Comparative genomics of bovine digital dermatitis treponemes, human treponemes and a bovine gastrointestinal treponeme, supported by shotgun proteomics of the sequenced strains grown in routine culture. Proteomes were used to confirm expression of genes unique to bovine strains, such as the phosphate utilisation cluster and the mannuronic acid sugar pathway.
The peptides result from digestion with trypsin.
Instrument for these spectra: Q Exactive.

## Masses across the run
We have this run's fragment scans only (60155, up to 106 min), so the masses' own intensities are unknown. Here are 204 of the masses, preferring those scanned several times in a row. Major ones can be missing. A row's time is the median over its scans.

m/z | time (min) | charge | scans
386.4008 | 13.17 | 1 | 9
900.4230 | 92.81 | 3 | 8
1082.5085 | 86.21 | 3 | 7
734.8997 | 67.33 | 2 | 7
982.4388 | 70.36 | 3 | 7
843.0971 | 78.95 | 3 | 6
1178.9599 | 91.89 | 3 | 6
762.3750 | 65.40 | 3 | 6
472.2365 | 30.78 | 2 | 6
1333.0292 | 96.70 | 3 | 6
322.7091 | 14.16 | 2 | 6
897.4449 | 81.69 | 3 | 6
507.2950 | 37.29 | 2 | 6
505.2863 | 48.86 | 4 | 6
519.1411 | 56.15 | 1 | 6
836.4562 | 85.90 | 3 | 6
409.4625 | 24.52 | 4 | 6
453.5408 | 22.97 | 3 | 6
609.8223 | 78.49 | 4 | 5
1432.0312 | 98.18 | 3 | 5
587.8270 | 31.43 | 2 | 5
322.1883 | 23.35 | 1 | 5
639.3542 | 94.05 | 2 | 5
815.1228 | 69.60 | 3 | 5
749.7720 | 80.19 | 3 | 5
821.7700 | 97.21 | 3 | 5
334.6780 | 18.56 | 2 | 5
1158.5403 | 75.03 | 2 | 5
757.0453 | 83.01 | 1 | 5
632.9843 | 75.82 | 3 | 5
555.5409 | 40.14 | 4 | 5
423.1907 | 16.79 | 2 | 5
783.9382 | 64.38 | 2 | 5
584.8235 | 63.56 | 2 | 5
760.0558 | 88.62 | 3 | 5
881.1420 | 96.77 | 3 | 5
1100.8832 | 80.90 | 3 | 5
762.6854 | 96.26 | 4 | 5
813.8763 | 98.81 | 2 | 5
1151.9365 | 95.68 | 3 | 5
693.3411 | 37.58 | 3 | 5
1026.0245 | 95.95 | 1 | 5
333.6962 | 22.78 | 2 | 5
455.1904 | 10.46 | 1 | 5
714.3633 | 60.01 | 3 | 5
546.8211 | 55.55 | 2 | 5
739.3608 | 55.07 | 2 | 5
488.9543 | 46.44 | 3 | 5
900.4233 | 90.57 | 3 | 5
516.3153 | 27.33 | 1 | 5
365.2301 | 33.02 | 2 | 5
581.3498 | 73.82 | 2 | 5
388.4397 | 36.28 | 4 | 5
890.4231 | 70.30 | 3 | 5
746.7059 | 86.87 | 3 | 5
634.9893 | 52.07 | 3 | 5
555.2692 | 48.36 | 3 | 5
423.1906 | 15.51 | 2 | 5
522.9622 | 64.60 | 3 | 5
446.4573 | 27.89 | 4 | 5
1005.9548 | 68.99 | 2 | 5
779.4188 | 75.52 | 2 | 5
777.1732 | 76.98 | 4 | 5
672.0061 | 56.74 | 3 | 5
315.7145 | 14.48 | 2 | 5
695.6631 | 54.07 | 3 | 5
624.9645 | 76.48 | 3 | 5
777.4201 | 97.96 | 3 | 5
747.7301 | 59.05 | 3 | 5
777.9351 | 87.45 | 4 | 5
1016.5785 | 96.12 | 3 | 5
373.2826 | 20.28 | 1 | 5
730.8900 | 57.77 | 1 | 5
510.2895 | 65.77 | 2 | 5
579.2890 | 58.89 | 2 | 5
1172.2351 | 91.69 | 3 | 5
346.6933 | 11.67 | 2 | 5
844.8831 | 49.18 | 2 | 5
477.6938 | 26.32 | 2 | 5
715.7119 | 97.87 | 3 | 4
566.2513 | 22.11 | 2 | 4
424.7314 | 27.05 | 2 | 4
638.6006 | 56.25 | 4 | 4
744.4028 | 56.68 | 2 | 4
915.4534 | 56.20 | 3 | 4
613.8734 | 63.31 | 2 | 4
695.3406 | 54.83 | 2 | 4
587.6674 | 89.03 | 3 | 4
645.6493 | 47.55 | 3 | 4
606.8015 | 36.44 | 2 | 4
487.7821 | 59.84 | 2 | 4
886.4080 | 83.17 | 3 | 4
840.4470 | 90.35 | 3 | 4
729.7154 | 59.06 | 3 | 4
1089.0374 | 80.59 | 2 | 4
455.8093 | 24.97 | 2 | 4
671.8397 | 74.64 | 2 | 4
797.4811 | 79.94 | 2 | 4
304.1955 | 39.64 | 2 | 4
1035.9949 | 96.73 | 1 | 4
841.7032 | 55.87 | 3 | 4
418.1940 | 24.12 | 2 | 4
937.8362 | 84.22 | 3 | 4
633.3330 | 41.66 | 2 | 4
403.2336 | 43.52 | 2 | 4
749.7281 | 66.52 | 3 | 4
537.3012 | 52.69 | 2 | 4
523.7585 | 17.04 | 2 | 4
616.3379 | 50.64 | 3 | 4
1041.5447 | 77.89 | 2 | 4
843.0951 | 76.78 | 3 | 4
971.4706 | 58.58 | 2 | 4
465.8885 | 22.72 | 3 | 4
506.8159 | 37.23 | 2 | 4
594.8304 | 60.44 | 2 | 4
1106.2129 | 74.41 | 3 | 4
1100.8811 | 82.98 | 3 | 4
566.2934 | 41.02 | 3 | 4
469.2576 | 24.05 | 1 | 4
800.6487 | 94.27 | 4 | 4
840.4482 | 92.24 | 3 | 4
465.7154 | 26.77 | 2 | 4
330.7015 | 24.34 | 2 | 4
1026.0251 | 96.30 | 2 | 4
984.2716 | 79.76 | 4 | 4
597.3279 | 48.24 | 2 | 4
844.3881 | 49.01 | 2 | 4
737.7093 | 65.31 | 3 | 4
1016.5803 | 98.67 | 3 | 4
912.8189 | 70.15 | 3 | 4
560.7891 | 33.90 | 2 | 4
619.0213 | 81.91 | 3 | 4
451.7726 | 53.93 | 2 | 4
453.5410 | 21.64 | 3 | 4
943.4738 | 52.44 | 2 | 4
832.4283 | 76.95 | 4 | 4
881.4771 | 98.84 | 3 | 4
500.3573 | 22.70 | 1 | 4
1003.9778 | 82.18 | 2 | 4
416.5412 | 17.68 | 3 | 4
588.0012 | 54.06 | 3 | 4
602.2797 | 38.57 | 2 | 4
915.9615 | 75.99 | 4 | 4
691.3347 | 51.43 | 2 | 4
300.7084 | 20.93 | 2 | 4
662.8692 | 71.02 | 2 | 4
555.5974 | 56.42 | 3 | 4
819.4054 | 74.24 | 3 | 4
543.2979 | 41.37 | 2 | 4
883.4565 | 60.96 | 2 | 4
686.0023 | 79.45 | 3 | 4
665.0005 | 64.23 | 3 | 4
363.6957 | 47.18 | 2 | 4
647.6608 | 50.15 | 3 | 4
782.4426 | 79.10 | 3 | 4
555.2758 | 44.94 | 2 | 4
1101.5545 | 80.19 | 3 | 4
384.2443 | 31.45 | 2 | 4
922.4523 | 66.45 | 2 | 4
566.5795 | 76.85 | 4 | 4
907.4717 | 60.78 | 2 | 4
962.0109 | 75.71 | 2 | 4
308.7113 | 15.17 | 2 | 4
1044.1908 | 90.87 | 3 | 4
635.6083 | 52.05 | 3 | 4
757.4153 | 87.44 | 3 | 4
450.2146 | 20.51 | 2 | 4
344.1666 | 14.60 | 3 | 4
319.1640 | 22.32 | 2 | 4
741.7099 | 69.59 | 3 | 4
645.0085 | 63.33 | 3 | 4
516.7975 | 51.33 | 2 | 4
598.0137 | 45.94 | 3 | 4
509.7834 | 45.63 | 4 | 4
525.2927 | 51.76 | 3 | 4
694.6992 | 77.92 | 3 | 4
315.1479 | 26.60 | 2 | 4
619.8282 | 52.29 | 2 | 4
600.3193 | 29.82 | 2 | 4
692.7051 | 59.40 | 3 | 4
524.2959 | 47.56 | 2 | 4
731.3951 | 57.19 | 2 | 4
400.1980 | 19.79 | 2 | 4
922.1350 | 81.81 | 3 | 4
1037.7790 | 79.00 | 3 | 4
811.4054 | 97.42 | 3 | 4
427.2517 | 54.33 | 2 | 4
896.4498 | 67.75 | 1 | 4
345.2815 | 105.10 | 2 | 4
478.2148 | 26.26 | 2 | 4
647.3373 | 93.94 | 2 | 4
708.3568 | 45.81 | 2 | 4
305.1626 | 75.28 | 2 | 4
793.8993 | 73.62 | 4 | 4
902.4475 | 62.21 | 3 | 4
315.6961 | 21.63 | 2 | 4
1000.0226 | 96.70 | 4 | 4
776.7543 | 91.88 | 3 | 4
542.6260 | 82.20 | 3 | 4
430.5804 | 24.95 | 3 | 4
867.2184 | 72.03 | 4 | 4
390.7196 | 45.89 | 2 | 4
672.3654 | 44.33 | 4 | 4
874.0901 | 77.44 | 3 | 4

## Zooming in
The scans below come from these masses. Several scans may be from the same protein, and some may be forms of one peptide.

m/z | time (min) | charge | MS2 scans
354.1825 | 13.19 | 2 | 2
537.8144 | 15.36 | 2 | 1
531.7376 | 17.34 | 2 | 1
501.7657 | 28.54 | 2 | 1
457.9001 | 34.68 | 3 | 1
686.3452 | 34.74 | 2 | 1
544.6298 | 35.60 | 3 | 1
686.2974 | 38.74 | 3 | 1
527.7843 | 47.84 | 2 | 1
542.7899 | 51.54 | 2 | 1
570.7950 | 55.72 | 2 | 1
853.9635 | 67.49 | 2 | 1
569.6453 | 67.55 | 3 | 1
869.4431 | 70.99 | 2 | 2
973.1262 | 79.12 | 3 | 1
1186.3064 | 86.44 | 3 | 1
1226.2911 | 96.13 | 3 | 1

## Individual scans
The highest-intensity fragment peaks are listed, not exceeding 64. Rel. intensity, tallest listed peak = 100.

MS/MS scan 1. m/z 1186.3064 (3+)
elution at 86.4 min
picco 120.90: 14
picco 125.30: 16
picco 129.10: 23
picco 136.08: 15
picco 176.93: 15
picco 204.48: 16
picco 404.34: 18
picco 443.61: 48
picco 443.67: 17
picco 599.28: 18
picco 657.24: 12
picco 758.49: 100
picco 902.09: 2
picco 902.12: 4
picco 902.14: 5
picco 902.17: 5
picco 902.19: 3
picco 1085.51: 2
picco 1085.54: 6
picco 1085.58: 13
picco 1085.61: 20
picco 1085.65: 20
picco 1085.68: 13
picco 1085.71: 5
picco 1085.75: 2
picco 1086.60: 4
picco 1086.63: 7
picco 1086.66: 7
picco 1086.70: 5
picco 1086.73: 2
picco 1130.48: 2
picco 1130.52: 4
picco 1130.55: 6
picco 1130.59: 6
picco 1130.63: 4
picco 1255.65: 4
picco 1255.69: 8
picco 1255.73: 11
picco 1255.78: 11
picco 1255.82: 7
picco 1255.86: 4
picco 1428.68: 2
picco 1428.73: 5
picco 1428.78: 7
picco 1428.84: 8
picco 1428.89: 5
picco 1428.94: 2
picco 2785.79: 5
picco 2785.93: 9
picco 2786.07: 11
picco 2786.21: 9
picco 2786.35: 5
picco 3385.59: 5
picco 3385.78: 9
Leading candidate: IIKEFEPLC(cam)VEMEGAAIAQTAAVNNVPFIILR (60%); or anything else (40%)
From: adenosylhomocysteine nucleosidase (mtnN, A0A0B7H290, Treponema phagedenis), if the peptide is right
Fragment annotation: [(599.28, "internal PLC(cam)VE"), (758.49, "y6"), (1085.65, "y9"), (1130.59, "b9"), (1255.73, "y11")]

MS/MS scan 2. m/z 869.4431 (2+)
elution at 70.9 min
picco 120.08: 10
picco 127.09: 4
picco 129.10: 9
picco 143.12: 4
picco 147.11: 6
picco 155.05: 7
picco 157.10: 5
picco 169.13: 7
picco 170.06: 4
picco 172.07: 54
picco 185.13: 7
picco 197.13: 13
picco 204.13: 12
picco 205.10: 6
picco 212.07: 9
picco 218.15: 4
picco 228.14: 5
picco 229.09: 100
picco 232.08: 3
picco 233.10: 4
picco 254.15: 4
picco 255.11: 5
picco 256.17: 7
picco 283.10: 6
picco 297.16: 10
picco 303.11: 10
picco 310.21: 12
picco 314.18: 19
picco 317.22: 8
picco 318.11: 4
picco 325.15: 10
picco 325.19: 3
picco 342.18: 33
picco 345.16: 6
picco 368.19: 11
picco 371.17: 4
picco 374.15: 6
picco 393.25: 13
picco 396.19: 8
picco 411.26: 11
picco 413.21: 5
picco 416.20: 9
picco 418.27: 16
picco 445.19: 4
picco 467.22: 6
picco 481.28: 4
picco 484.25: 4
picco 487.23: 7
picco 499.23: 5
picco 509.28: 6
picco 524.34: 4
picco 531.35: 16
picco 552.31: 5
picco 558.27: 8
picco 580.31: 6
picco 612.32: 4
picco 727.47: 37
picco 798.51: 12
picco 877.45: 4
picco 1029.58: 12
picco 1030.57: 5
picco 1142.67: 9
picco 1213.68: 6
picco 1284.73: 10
Leading candidate: TMESIGIGFQILDDAK (60%); or anything else (40%)
From: Polyprenyl synthetase (TPHV1_60116, A0A0B7GX78, Treponema phagedenis), if the peptide is right
Fragment annotation: [(120.08, "imm F"), (129.10, "y1-H2O"), (147.11, "y1"), (205.10, "a2"), (218.15, "y2"), (233.10, "b2"), (580.31, "y11-NH3(2+)")]
Probably co-isolated: NGGIIAAIC(cam)AAPVLTLGK [z=2] - b2 172.07, y2 204.13, b3 229.09, y3 317.22, b4 342.18, y4 418.27, y5 531.35, y7 727.47, y8 798.51, y11 1142.67, y13 1284.73

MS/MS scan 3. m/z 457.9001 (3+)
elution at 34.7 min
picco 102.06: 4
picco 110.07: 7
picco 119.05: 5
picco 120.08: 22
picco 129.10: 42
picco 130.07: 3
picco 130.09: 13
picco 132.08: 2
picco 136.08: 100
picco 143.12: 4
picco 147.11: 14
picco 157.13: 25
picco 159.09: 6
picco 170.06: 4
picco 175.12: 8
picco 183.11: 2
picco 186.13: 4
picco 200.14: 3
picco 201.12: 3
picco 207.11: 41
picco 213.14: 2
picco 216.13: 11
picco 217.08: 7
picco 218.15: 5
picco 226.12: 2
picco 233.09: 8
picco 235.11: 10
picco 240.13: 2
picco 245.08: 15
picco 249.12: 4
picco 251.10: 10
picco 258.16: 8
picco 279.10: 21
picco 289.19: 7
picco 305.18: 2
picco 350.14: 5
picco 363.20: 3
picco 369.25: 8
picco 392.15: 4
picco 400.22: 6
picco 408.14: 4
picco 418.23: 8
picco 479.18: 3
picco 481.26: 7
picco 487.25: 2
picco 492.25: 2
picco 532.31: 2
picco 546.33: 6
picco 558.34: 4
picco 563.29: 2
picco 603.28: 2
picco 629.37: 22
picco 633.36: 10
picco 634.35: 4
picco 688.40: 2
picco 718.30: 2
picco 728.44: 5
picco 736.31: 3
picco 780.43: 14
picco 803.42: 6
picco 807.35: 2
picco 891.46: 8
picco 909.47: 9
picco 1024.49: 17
Leading candidate: IAYDEFSKEAAK (99%)
From: adenosylhomocysteine nucleosidase (mtnN, A0A0B7H290, Treponema phagedenis)
Fragment annotation: [(102.06, "imm E"), (120.08, "imm F"), (129.10, "y1-H2O"), (130.09, "y1-NH3"), (136.08, "imm Y"), (147.11, "y1"), (157.13, "a2"), (200.14, "y2-H2O"), (201.12, "y2-NH3"), (207.11, "internal AY-CO"), (216.13, "internal SK"), (217.08, "internal DE-CO"), (218.15, "y2"), (235.11, "internal AY"), (245.08, "internal DE"), (251.10, "internal YD-CO"), (279.10, "internal YD"), (289.19, "y3"), (350.14, "internal AYD"), (363.20, "internal FSK"), (392.15, "internal DEF"), (400.22, "y4-H2O"), (408.14, "internal YDE"), (418.23, "y4"), (479.18, "internal AYDE"), (492.25, "internal EFSK"), (546.33, "y5"), (633.36, "y6"), (780.43, "y7"), (891.46, "y8-H2O"), (909.47, "y8"), (1024.49, "y9")]
Probably co-isolated: IDGVNLGTK [z=2] - y3 305.18, y5 532.31, y7 688.40, y8 803.42

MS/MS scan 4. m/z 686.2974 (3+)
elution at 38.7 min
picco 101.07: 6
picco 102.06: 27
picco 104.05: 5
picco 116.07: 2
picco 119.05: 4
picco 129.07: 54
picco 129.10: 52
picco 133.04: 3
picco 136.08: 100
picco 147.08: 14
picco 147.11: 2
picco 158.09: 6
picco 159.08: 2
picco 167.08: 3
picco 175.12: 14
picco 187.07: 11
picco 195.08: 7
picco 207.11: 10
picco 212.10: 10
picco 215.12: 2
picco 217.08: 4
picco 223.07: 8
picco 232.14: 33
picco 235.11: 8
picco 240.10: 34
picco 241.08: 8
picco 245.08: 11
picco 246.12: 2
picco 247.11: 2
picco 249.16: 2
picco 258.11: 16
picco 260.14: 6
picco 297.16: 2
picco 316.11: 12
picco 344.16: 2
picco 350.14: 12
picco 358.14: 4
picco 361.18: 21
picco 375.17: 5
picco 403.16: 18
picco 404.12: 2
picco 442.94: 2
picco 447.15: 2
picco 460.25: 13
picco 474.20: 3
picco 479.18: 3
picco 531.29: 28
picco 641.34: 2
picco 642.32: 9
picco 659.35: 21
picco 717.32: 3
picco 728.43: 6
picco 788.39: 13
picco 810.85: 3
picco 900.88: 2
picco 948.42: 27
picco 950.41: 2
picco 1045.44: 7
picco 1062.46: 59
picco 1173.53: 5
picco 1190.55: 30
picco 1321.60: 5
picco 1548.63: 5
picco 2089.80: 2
Leading candidate: EQYADEMKNC(cam)EQAVEGR (99%)
From: adenosylhomocysteine nucleosidase (mtnN, A0A0B7H290, Treponema phagedenis)
Fragment annotation: [(101.07, "imm Q"), (102.06, "a1"), (104.05, "imm M"), (133.04, "imm C(cam)"), (136.08, "imm Y"), (158.09, "y1-NH3"), (159.08, "internal AD-CO"), (175.12, "y1"), (187.07, "internal AD"), (207.11, "internal YA-CO"), (215.12, "y2-NH3"), (217.08, "internal DE-CO"), (232.14, "y2"), (235.11, "internal YA"), (240.10, "b2-H2O"), (241.08, "b2-NH3"), (245.08, "internal DE"), (258.11, "b2"), (260.14, "internal MK"), (316.11, "internal ADE"), (344.16, "y3-NH3"), (350.14, "internal YAD"), (361.18, "y3"), (403.16, "b3-H2O"), (460.25, "y4"), (474.20, "b4-H2O"), (479.18, "internal YADE"), (531.29, "y5"), (641.34, "y6-H2O"), (642.32, "y6-NH3"), (659.35, "y6"), (717.32, "y12-NH3(2+)"), (788.39, "y7"), (948.42, "y8"), (1045.44, "y9-NH3"), (1062.46, "y9"), (1173.53, "y10-NH3"), (1190.55, "y10"), (1321.60, "y11"), (1548.63, "y13-NH3")]

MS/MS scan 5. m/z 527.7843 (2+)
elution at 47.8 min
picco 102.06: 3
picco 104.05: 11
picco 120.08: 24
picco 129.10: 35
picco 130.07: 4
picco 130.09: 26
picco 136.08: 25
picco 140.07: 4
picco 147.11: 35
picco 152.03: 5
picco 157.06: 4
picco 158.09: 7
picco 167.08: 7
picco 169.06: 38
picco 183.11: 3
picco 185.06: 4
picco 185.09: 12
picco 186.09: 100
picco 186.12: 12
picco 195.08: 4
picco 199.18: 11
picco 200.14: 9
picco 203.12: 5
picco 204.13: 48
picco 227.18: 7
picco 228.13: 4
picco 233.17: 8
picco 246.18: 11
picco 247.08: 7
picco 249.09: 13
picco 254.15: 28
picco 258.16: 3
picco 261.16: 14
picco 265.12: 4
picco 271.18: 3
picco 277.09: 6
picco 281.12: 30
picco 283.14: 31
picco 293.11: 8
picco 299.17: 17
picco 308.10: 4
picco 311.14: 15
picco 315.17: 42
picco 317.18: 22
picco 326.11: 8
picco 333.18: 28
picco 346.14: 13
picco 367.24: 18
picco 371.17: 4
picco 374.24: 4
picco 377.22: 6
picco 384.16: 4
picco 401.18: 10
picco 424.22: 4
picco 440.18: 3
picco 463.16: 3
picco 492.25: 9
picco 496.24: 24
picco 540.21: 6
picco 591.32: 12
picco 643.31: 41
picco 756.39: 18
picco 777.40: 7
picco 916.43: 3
Leading candidate: ANLIFYEGK (99%)
From: adenosylhomocysteine nucleosidase (mtnN, A0A0B7H290, Treponema phagedenis)
Fragment annotation: [(102.06, "imm E"), (120.08, "imm F"), (129.10, "y1-H2O"), (130.09, "y1-NH3"), (136.08, "imm Y"), (147.11, "y1"), (158.09, "a2"), (169.06, "b2-NH3"), (186.09, "b2"), (186.12, "y2-H2O"), (199.18, "internal LI-CO"), (200.14, "internal NL-CO"), (204.13, "y2"), (227.18, "internal LI"), (228.13, "internal NL"), (233.17, "internal IF-CO"), (261.16, "internal IF"), (265.12, "internal YE-CO"), (271.18, "a3"), (283.14, "internal FY-CO"), (293.11, "internal YE"), (299.17, "b3"), (311.14, "internal FY"), (315.17, "y3-H2O"), (333.18, "y3"), (374.24, "internal LIF"), (424.22, "internal IFY"), (440.18, "internal FYE"), (496.24, "y4"), (643.31, "y5"), (756.39, "y6")]
Probably co-isolated: M(ox)EWVDMVK [z=2] - y2 246.18, b2 277.09, y3 377.22, b3 463.16, y4 492.25, y5 591.32, y6 777.40

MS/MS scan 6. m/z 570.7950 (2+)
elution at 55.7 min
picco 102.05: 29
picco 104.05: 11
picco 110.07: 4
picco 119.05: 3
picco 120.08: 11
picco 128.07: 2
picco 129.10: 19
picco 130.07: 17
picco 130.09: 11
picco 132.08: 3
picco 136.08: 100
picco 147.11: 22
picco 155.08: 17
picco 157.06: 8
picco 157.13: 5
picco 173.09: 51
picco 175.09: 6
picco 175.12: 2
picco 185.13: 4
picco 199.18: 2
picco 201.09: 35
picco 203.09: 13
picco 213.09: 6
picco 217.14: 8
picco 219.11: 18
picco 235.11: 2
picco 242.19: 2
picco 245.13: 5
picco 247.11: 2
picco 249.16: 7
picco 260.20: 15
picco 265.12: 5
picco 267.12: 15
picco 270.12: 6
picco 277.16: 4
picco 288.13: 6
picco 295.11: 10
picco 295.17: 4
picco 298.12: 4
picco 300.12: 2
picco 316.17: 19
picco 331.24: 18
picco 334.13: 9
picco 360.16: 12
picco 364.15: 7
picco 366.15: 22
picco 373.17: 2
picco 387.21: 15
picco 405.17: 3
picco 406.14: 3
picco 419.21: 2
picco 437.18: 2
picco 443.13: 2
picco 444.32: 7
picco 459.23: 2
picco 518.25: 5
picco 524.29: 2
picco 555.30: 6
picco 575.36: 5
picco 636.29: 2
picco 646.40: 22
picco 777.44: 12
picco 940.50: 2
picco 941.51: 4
Leading candidate: AEYMAMIALK (99%)
From: Polyprenyl synthetase (TPHV1_60116, A0A0B7GX78, Treponema phagedenis)
Fragment annotation: [(104.05, "imm M"), (129.10, "y1-H2O"), (130.09, "y1-NH3"), (136.08, "imm Y"), (147.11, "y1"), (157.13, "internal IA-CO"), (173.09, "a2"), (175.09, "internal MA-CO"), (185.13, "internal IA"), (201.09, "b2"), (203.09, "internal MA"), (217.14, "internal MI-CO"), (242.19, "y2-H2O"), (245.13, "internal MI"), (260.20, "y2"), (267.12, "internal YM-CO"), (295.11, "internal YM"), (316.17, "internal AMI"), (331.24, "y3"), (334.13, "internal MAM"), (364.15, "b3"), (366.15, "internal YMA"), (387.21, "internal AMIA"), (444.32, "y4"), (575.36, "y5"), (646.40, "y6"), (777.44, "y7"), (940.50, "y8")]

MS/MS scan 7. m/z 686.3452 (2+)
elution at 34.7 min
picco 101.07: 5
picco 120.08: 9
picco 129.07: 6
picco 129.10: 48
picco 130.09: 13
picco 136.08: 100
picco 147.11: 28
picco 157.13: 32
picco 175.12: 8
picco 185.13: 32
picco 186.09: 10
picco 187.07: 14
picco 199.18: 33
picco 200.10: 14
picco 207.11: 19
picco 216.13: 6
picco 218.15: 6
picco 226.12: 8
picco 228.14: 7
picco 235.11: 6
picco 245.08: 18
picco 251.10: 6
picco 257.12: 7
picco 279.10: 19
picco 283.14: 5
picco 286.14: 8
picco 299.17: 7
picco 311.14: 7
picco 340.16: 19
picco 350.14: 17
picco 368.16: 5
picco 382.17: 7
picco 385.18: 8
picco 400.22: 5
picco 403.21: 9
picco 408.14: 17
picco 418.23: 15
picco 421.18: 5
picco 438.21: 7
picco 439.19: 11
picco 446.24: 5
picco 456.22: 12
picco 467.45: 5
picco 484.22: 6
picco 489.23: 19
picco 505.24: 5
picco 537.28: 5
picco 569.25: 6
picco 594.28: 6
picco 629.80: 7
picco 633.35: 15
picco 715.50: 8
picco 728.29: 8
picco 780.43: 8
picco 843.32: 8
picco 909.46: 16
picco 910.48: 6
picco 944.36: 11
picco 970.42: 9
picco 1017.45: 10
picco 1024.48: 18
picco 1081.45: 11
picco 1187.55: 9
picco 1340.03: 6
Same neutral mass as scan 3, at another charge and at about the same time. Shared peaks include scan 3's y1, y2, y4, y6, y7, y8 and y9.
Leading candidate: IAYDEFSKEAAK (99%)
From: adenosylhomocysteine nucleosidase (mtnN, A0A0B7H290, Treponema phagedenis)
Fragment annotation: [(120.08, "imm F"), (129.10, "y1-H2O"), (130.09, "y1-NH3"), (136.08, "imm Y"), (147.11, "y1"), (157.13, "a2"), (185.13, "b2"), (218.15, "y2"), (400.22, "y4-H2O"), (408.14, "internal YDE"), (418.23, "y4"), (446.24, "y8-H2O(2+)"), (594.28, "y10(2+)"), (629.80, "y11(2+)"), (633.35, "y6"), (780.43, "y7"), (909.46, "y8"), (1024.48, "y9"), (1187.55, "y10")]

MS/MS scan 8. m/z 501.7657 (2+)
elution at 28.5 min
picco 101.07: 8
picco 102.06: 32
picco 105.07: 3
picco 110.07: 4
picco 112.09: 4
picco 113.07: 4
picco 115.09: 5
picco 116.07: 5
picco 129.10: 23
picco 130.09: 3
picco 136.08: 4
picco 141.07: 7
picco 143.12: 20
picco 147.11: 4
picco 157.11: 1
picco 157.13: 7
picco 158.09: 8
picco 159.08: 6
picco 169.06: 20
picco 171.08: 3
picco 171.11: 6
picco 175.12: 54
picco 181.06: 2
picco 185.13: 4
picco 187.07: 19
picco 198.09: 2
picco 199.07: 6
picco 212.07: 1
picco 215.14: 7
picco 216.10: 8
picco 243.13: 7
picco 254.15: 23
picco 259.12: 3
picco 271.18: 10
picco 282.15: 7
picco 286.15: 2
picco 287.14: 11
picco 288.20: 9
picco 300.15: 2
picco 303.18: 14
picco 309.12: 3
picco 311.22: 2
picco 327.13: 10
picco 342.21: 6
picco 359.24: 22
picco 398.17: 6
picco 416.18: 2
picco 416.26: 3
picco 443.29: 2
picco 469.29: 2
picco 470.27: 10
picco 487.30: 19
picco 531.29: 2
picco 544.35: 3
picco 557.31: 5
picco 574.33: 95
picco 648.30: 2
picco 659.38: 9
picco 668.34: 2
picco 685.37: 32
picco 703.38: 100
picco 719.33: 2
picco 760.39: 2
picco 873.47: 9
Leading candidate: EGIESQAIR (99%)
From: Polyprenyl synthetase (TPHV1_60116, A0A0B7GX78, Treponema phagedenis)
Fragment annotation: [(101.07, "imm Q"), (102.06, "a1"), (112.09, "imm R-NH3"), (143.12, "internal GI-CO"), (157.11, "y1-H2O"), (157.13, "internal AI-CO"), (158.09, "y1-NH3"), (159.08, "a2"), (169.06, "b2-H2O"), (171.11, "internal GI"), (175.12, "y1"), (185.13, "internal AI"), (187.07, "b2"), (198.09, "internal SQ-H2O"), (215.14, "internal IE-CO"), (216.10, "internal SQ"), (243.13, "internal IE"), (271.18, "y2-NH3"), (282.15, "b3-H2O"), (287.14, "internal SQA"), (288.20, "y2"), (300.15, "b3"), (342.21, "y3-NH3"), (359.24, "y3"), (416.18, "internal ESQA"), (470.27, "y4-NH3"), (487.30, "y4"), (557.31, "y5-NH3"), (574.33, "y5"), (685.37, "y6-H2O"), (703.38, "y6"), (873.47, "y8")]

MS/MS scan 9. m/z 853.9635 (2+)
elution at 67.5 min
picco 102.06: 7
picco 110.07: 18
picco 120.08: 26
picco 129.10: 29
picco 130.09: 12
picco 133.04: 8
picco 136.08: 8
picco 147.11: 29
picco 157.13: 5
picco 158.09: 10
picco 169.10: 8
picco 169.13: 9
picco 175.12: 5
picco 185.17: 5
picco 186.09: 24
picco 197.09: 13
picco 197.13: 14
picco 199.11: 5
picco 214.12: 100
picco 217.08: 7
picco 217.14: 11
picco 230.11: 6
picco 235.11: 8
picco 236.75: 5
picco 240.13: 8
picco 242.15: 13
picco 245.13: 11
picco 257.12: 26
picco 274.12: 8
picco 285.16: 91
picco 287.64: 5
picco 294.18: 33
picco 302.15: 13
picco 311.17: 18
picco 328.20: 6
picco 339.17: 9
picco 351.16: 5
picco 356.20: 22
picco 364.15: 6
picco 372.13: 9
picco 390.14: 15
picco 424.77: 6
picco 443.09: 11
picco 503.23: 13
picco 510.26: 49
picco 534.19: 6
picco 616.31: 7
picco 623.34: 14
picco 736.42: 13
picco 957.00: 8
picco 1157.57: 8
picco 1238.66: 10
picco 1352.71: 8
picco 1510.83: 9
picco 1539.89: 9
Leading candidate: VNAALC(cam)TQILISEFK (99%)
From: adenosylhomocysteine nucleosidase (mtnN, A0A0B7H290, Treponema phagedenis)
Fragment annotation: [(102.06, "imm E"), (120.08, "imm F"), (129.10, "y1-H2O"), (130.09, "y1-NH3"), (133.04, "imm C(cam)"), (147.11, "y1"), (158.09, "internal NA-CO"), (186.09, "internal NA"), (197.09, "b2-NH3"), (214.12, "b2"), (217.08, "internal SE"), (230.11, "internal TQ"), (242.15, "internal QI"), (257.12, "internal NAA"), (274.12, "internal LC(cam)"), (285.16, "b3"), (294.18, "y2"), (328.20, "a4"), (339.17, "b4-NH3"), (356.20, "b4"), (364.15, "internal SEF"), (372.13, "internal C(cam)TQ-H2O"), (390.14, "internal C(cam)TQ"), (503.23, "internal LC(cam)TQ"), (510.26, "y4"), (623.34, "y5"), (736.42, "y6")]

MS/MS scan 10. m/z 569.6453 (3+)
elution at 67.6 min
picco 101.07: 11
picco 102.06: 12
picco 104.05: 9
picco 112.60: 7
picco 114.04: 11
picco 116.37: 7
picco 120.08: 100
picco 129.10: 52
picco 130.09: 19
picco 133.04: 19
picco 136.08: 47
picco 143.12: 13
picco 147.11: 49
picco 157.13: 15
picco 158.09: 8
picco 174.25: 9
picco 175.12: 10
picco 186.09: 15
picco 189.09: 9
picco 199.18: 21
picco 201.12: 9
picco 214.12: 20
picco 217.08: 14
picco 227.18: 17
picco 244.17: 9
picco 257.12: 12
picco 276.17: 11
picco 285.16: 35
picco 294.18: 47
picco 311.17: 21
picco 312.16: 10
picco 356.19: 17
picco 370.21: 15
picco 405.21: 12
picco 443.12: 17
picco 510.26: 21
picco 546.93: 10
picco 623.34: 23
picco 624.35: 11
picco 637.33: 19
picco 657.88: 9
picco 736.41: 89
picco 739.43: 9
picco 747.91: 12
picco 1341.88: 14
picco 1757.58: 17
The same neutral mass as scan 9, at another charge and at about the same time. Recurring here: scan 9's b2, b3, b4, y1, y2, y4 and y5.
Leading candidate: VNAALC(cam)TQILISEFK (99%)
From: adenosylhomocysteine nucleosidase (mtnN, A0A0B7H290, Treponema phagedenis)
Fragment annotation: [(101.07, "imm Q"), (102.06, "imm E"), (120.08, "imm F"), (129.10, "y1-H2O"), (130.09, "y1-NH3"), (133.04, "imm C(cam)"), (147.11, "y1"), (158.09, "internal NA-CO"), (186.09, "internal NA"), (189.09, "internal SE-CO"), (199.18, "internal IL-CO"), (201.12, "internal IS"), (214.12, "b2"), (217.08, "internal SE"), (227.18, "internal IL"), (257.12, "internal NAA"), (276.17, "y2-H2O"), (285.16, "b3"), (294.18, "y2"), (356.19, "b4"), (370.21, "internal NAAL"), (405.21, "y3-H2O"), (510.26, "y4"), (623.34, "y5")]

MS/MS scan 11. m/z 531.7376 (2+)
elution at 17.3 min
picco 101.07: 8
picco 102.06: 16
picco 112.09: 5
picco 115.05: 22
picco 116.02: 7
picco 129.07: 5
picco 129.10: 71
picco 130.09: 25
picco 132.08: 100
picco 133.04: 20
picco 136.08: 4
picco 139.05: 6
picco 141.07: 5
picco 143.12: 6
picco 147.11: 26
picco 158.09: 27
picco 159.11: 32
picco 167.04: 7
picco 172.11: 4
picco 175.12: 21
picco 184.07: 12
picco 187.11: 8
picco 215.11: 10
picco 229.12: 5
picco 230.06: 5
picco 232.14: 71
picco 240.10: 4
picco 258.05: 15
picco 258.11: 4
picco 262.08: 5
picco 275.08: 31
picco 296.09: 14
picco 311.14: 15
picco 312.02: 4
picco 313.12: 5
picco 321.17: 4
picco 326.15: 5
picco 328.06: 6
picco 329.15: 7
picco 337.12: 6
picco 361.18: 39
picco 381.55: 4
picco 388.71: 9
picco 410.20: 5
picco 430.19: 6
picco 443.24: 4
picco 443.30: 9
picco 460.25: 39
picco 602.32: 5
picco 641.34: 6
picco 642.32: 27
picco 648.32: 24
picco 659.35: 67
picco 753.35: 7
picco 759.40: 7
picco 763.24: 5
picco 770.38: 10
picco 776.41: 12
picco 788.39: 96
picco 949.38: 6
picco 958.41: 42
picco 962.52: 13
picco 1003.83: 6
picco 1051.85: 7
Compared with scan 4, this peptide measures about 994.41 Da lighter. Recurring here: scan 4's y1, y2, y3, y4, y6 and y7.
Leading candidate: NC(cam)EQAVEGR (99%)
From: adenosylhomocysteine nucleosidase (mtnN, A0A0B7H290, Treponema phagedenis)
Fragment annotation: [(101.07, "imm Q"), (102.06, "imm E"), (112.09, "imm R-NH3"), (133.04, "imm C(cam)"), (158.09, "y1-NH3"), (175.12, "y1"), (215.11, "y2-NH3"), (229.12, "internal VE"), (232.14, "y2"), (240.10, "internal EQ-H2O"), (258.05, "b2-NH3"), (258.11, "internal EQ"), (275.08, "b2"), (311.14, "internal EQA-H2O"), (321.17, "y6-H2O(2+)"), (329.15, "internal EQA"), (361.18, "y3"), (460.25, "y4"), (641.34, "y6-H2O"), (642.32, "y6-NH3"), (659.35, "y6"), (770.38, "y7-H2O"), (788.39, "y7")]

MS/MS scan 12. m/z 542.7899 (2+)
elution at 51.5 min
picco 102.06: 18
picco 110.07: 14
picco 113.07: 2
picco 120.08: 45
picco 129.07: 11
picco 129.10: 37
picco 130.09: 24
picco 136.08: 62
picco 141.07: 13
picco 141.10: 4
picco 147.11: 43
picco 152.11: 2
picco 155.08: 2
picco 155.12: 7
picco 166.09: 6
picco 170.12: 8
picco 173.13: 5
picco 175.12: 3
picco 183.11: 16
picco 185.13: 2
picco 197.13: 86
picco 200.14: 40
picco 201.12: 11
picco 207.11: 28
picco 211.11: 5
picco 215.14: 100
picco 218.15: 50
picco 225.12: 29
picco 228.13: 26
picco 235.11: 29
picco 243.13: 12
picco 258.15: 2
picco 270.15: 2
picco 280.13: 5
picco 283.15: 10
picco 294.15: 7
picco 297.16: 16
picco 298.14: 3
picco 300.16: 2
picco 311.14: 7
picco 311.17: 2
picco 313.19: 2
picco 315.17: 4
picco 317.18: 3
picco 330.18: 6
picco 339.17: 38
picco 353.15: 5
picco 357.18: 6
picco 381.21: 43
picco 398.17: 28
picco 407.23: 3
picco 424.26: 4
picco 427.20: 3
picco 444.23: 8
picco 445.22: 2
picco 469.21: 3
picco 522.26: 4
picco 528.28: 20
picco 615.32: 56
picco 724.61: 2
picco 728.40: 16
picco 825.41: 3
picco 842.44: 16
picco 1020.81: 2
Leading candidate: ELNISFYAK (99%)
From: DUF2225 domain-containing protein (FUT82_13535, A0A0B7GZ90, Treponema phagedenis)
Fragment annotation: [(102.06, "a1"), (120.08, "imm F"), (129.10, "y1-H2O"), (130.09, "y1-NH3"), (136.08, "imm Y"), (147.11, "y1"), (200.14, "y2-H2O"), (201.12, "y2-NH3"), (207.11, "internal SF-CO"), (215.14, "a2"), (218.15, "y2"), (225.12, "b2-H2O"), (228.13, "internal LN"), (235.11, "internal SF"), (243.13, "b2"), (283.15, "internal FY-CO"), (297.16, "internal NIS-H2O"), (311.14, "internal FY"), (315.17, "internal NIS"), (339.17, "b3-H2O"), (357.18, "b3"), (381.21, "y3"), (398.17, "internal SFY"), (469.21, "internal SFYA"), (528.28, "y4"), (615.32, "y5"), (728.40, "y6"), (825.41, "y7-NH3"), (842.44, "y7")]

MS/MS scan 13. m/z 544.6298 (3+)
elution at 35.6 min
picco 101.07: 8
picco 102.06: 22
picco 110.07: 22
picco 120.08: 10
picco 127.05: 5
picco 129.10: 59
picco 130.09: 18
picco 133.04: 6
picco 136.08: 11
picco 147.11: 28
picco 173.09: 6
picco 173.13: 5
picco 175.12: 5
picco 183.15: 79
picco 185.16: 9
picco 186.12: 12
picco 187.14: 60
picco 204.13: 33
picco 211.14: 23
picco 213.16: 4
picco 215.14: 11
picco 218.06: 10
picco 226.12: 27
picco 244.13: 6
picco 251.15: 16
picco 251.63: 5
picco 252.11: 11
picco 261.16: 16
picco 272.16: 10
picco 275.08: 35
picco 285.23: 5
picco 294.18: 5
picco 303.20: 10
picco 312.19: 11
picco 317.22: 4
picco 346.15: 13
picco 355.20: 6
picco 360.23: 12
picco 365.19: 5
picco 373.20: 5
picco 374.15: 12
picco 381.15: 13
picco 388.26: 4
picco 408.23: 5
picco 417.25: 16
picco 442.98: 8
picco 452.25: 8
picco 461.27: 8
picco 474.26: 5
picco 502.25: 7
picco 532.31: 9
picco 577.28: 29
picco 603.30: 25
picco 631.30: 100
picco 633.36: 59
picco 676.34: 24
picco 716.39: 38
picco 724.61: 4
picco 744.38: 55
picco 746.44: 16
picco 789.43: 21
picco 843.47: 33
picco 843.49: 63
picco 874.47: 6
Leading candidate: LHNHEIVLVC(cam)GGVGK (99%)
From: adenosylhomocysteine nucleosidase (mtnN, A0A0B7H290, Treponema phagedenis)
Fragment annotation: [(102.06, "imm E"), (110.07, "imm H"), (129.10, "y1-H2O"), (130.09, "y1-NH3"), (133.04, "imm C(cam)"), (147.11, "y1"), (186.12, "y2-H2O"), (204.13, "y2"), (251.15, "b2"), (251.63, "b4(2+)"), (275.08, "internal C(cam)GG"), (303.20, "y3"), (360.23, "y4"), (365.19, "b3"), (374.15, "internal VC(cam)GG"), (381.15, "internal NHE"), (417.25, "y5"), (474.26, "a4"), (502.25, "b4"), (577.28, "y6"), (603.30, "a5"), (631.30, "b5"), (676.34, "y7"), (716.39, "a6"), (744.38, "b6"), (789.43, "y8")]
Probably co-isolated: GSVPITASLNK [z=2] - b3 244.13, y2 261.16, y4 461.27, y5 532.31, y6 633.36, y7 746.44

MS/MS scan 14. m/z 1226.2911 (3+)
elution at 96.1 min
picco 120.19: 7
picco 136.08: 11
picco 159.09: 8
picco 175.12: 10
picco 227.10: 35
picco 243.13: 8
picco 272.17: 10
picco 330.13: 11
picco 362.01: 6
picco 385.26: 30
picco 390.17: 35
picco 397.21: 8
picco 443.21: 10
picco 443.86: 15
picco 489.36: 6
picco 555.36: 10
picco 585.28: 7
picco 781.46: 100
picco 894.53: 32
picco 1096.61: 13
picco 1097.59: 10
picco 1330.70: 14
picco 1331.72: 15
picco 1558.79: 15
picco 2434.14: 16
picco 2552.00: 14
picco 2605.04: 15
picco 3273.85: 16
Leading candidate: IEEALYAALPEYIDQDWVNLSFSDIPEAVLPR (90%)
From: Polyprenyl synthetase (TPHV1_60116, A0A0B7GX78, Treponema phagedenis)
Fragment annotation: [(136.08, "imm Y"), (159.09, "imm W"), (175.12, "y1"), (227.10, "internal PE"), (243.13, "b2"), (272.17, "y2"), (330.13, "internal EEA"), (385.26, "y3"), (390.17, "internal PEY"), (397.21, "internal PEAV"), (443.21, "b4"), (555.36, "y5"), (781.46, "y7"), (894.53, "y8"), (1096.61, "y10"), (1330.70, "y12"), (2434.14, "b21")]

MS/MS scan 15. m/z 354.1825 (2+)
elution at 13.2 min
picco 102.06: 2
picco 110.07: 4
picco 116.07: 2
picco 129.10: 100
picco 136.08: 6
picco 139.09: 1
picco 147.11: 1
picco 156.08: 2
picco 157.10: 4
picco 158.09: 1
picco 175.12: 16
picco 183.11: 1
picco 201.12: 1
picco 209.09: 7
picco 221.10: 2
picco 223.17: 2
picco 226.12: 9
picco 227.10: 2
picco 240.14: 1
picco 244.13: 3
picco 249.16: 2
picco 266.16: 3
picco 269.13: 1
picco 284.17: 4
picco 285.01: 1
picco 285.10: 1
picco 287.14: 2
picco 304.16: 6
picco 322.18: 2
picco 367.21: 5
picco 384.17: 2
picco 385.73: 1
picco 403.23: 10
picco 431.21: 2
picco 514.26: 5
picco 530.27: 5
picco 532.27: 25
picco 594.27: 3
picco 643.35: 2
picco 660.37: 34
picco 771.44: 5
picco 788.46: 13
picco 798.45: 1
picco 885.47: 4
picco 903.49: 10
Leading candidate: unknown
Part of the spectrum fits: GVDKKEVER [z=3] - b2 157.10, y1 175.12, y2 304.16, y3 403.23, y4 532.27, y5 660.37, y6 788.46, b8 885.47, y7 903.49

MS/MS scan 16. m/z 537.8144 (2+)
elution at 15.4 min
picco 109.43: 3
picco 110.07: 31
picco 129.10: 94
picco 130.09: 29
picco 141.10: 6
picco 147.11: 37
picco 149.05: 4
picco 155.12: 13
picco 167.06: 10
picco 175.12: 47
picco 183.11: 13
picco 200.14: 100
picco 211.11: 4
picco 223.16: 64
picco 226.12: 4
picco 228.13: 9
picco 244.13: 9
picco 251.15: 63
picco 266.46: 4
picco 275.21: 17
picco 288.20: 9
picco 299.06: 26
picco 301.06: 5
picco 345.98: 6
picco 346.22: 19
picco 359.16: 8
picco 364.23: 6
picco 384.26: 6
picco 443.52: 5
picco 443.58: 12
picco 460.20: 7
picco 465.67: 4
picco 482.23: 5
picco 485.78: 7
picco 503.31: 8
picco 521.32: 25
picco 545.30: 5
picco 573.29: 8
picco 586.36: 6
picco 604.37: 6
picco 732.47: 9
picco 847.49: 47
Leading candidate: NIDKDTIKK (99%)
From: DUF2225 domain-containing protein (FUT82_13535, A0A0B7GZ90, Treponema phagedenis)
Fragment annotation: [(129.10, "y1-H2O"), (130.09, "y1-NH3"), (147.11, "y1"), (200.14, "a2"), (211.11, "b2-NH3"), (228.13, "b2"), (275.21, "y2"), (359.16, "internal DKD"), (460.20, "internal DKDT"), (586.36, "y5-H2O"), (604.37, "y5"), (732.47, "y6"), (847.49, "y7")]

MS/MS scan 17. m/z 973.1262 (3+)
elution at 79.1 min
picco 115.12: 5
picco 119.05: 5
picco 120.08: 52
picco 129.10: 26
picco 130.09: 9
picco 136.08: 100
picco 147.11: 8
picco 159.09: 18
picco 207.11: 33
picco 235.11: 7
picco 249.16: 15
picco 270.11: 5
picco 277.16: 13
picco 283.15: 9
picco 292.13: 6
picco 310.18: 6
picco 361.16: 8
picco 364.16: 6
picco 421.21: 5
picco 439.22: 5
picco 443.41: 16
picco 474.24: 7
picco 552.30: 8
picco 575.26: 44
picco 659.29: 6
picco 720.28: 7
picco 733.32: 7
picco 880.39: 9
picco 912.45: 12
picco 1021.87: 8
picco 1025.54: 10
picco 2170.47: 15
Leading candidate: SFGPDTDKNYGYDGVLYLSC(cam)LLEYK (90%)
From: DUF2225 domain-containing protein (FUT82_13535, A0A0B7GZ90, Treponema phagedenis)
Fragment annotation: [(120.08, "imm F"), (129.10, "y1-H2O"), (130.09, "y1-NH3"), (136.08, "imm Y"), (147.11, "y1"), (207.11, "a2"), (235.11, "b2"), (249.16, "internal LY-CO"), (270.11, "internal GPD"), (277.16, "internal LY"), (292.13, "b3"), (310.18, "y2"), (361.16, "internal LSC(cam)"), (421.21, "y3-H2O"), (439.22, "y3"), (474.24, "internal LSC(cam)L"), (552.30, "y4"), (720.28, "b7"), (912.45, "y7"), (1025.54, "y8")]

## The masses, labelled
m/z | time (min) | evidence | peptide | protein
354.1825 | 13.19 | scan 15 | unlabelled | -
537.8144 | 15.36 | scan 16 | NIDKDTIKK | DUF2225 domain-containing protein (A0A0B7GZ90)
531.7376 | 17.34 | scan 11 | NC(cam)EQAVEGR | mtnN
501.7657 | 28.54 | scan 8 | EGIESQAIR | Polyprenyl synthetase (A0A0B7GX78)
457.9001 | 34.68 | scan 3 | IAYDEFSKEAAK | mtnN
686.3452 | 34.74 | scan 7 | IAYDEFSKEAAK | mtnN
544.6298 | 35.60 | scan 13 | LHNHEIVLVC(cam)GGVGK | mtnN
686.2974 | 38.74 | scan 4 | EQYADEMKNC(cam)EQAVEGR | mtnN
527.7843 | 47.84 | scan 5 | ANLIFYEGK | mtnN
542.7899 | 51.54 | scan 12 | ELNISFYAK | DUF2225 domain-containing protein (A0A0B7GZ90)
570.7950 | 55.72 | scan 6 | AEYMAMIALK | Polyprenyl synthetase (A0A0B7GX78)
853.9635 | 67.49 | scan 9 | VNAALC(cam)TQILISEFK | mtnN
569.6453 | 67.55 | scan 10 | VNAALC(cam)TQILISEFK | mtnN
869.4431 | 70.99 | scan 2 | TMESIGIGFQILDDAK (uncertain) | Polyprenyl synthetase (A0A0B7GX78), if the peptide is right
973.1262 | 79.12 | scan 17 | SFGPDTDKNYGYDGVLYLSC(cam)LLEYK | DUF2225 domain-containing protein (A0A0B7GZ90)
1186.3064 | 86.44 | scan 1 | IIKEFEPLC(cam)VEMEGAAIAQTAAVNNVPFIILR (uncertain) | mtnN, if the peptide is right
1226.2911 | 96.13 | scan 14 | IEEALYAALPEYIDQDWVNLSFSDIPEAVLPR | Polyprenyl synthetase (A0A0B7GX78)

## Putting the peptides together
- Scans 3, 4, 5, 7, 9, 10, 11 and 13: 6 peptides of adenosylhomocysteine nucleosidase (mtnN, A0A0B7H290, Treponema phagedenis). These scans cover residues 65-103, 175-191 and 253-264 of its 277 residues. Scan 1 may belong here too.
- Scans 6, 8 and 14: 3 peptides of Polyprenyl synthetase (TPHV1_60116, A0A0B7GX78, Treponema phagedenis). These scans cover residues 74-105, 246-255 and 347-355 of its 406 residues. Scan 2 may belong here too.
- Scans 12, 16 and 17: 3 peptides of DUF2225 domain-containing protein (FUT82_13535, A0A0B7GZ90, Treponema phagedenis). These scans cover residues 13-21, 91-99 and 210-234 of its 291 residues.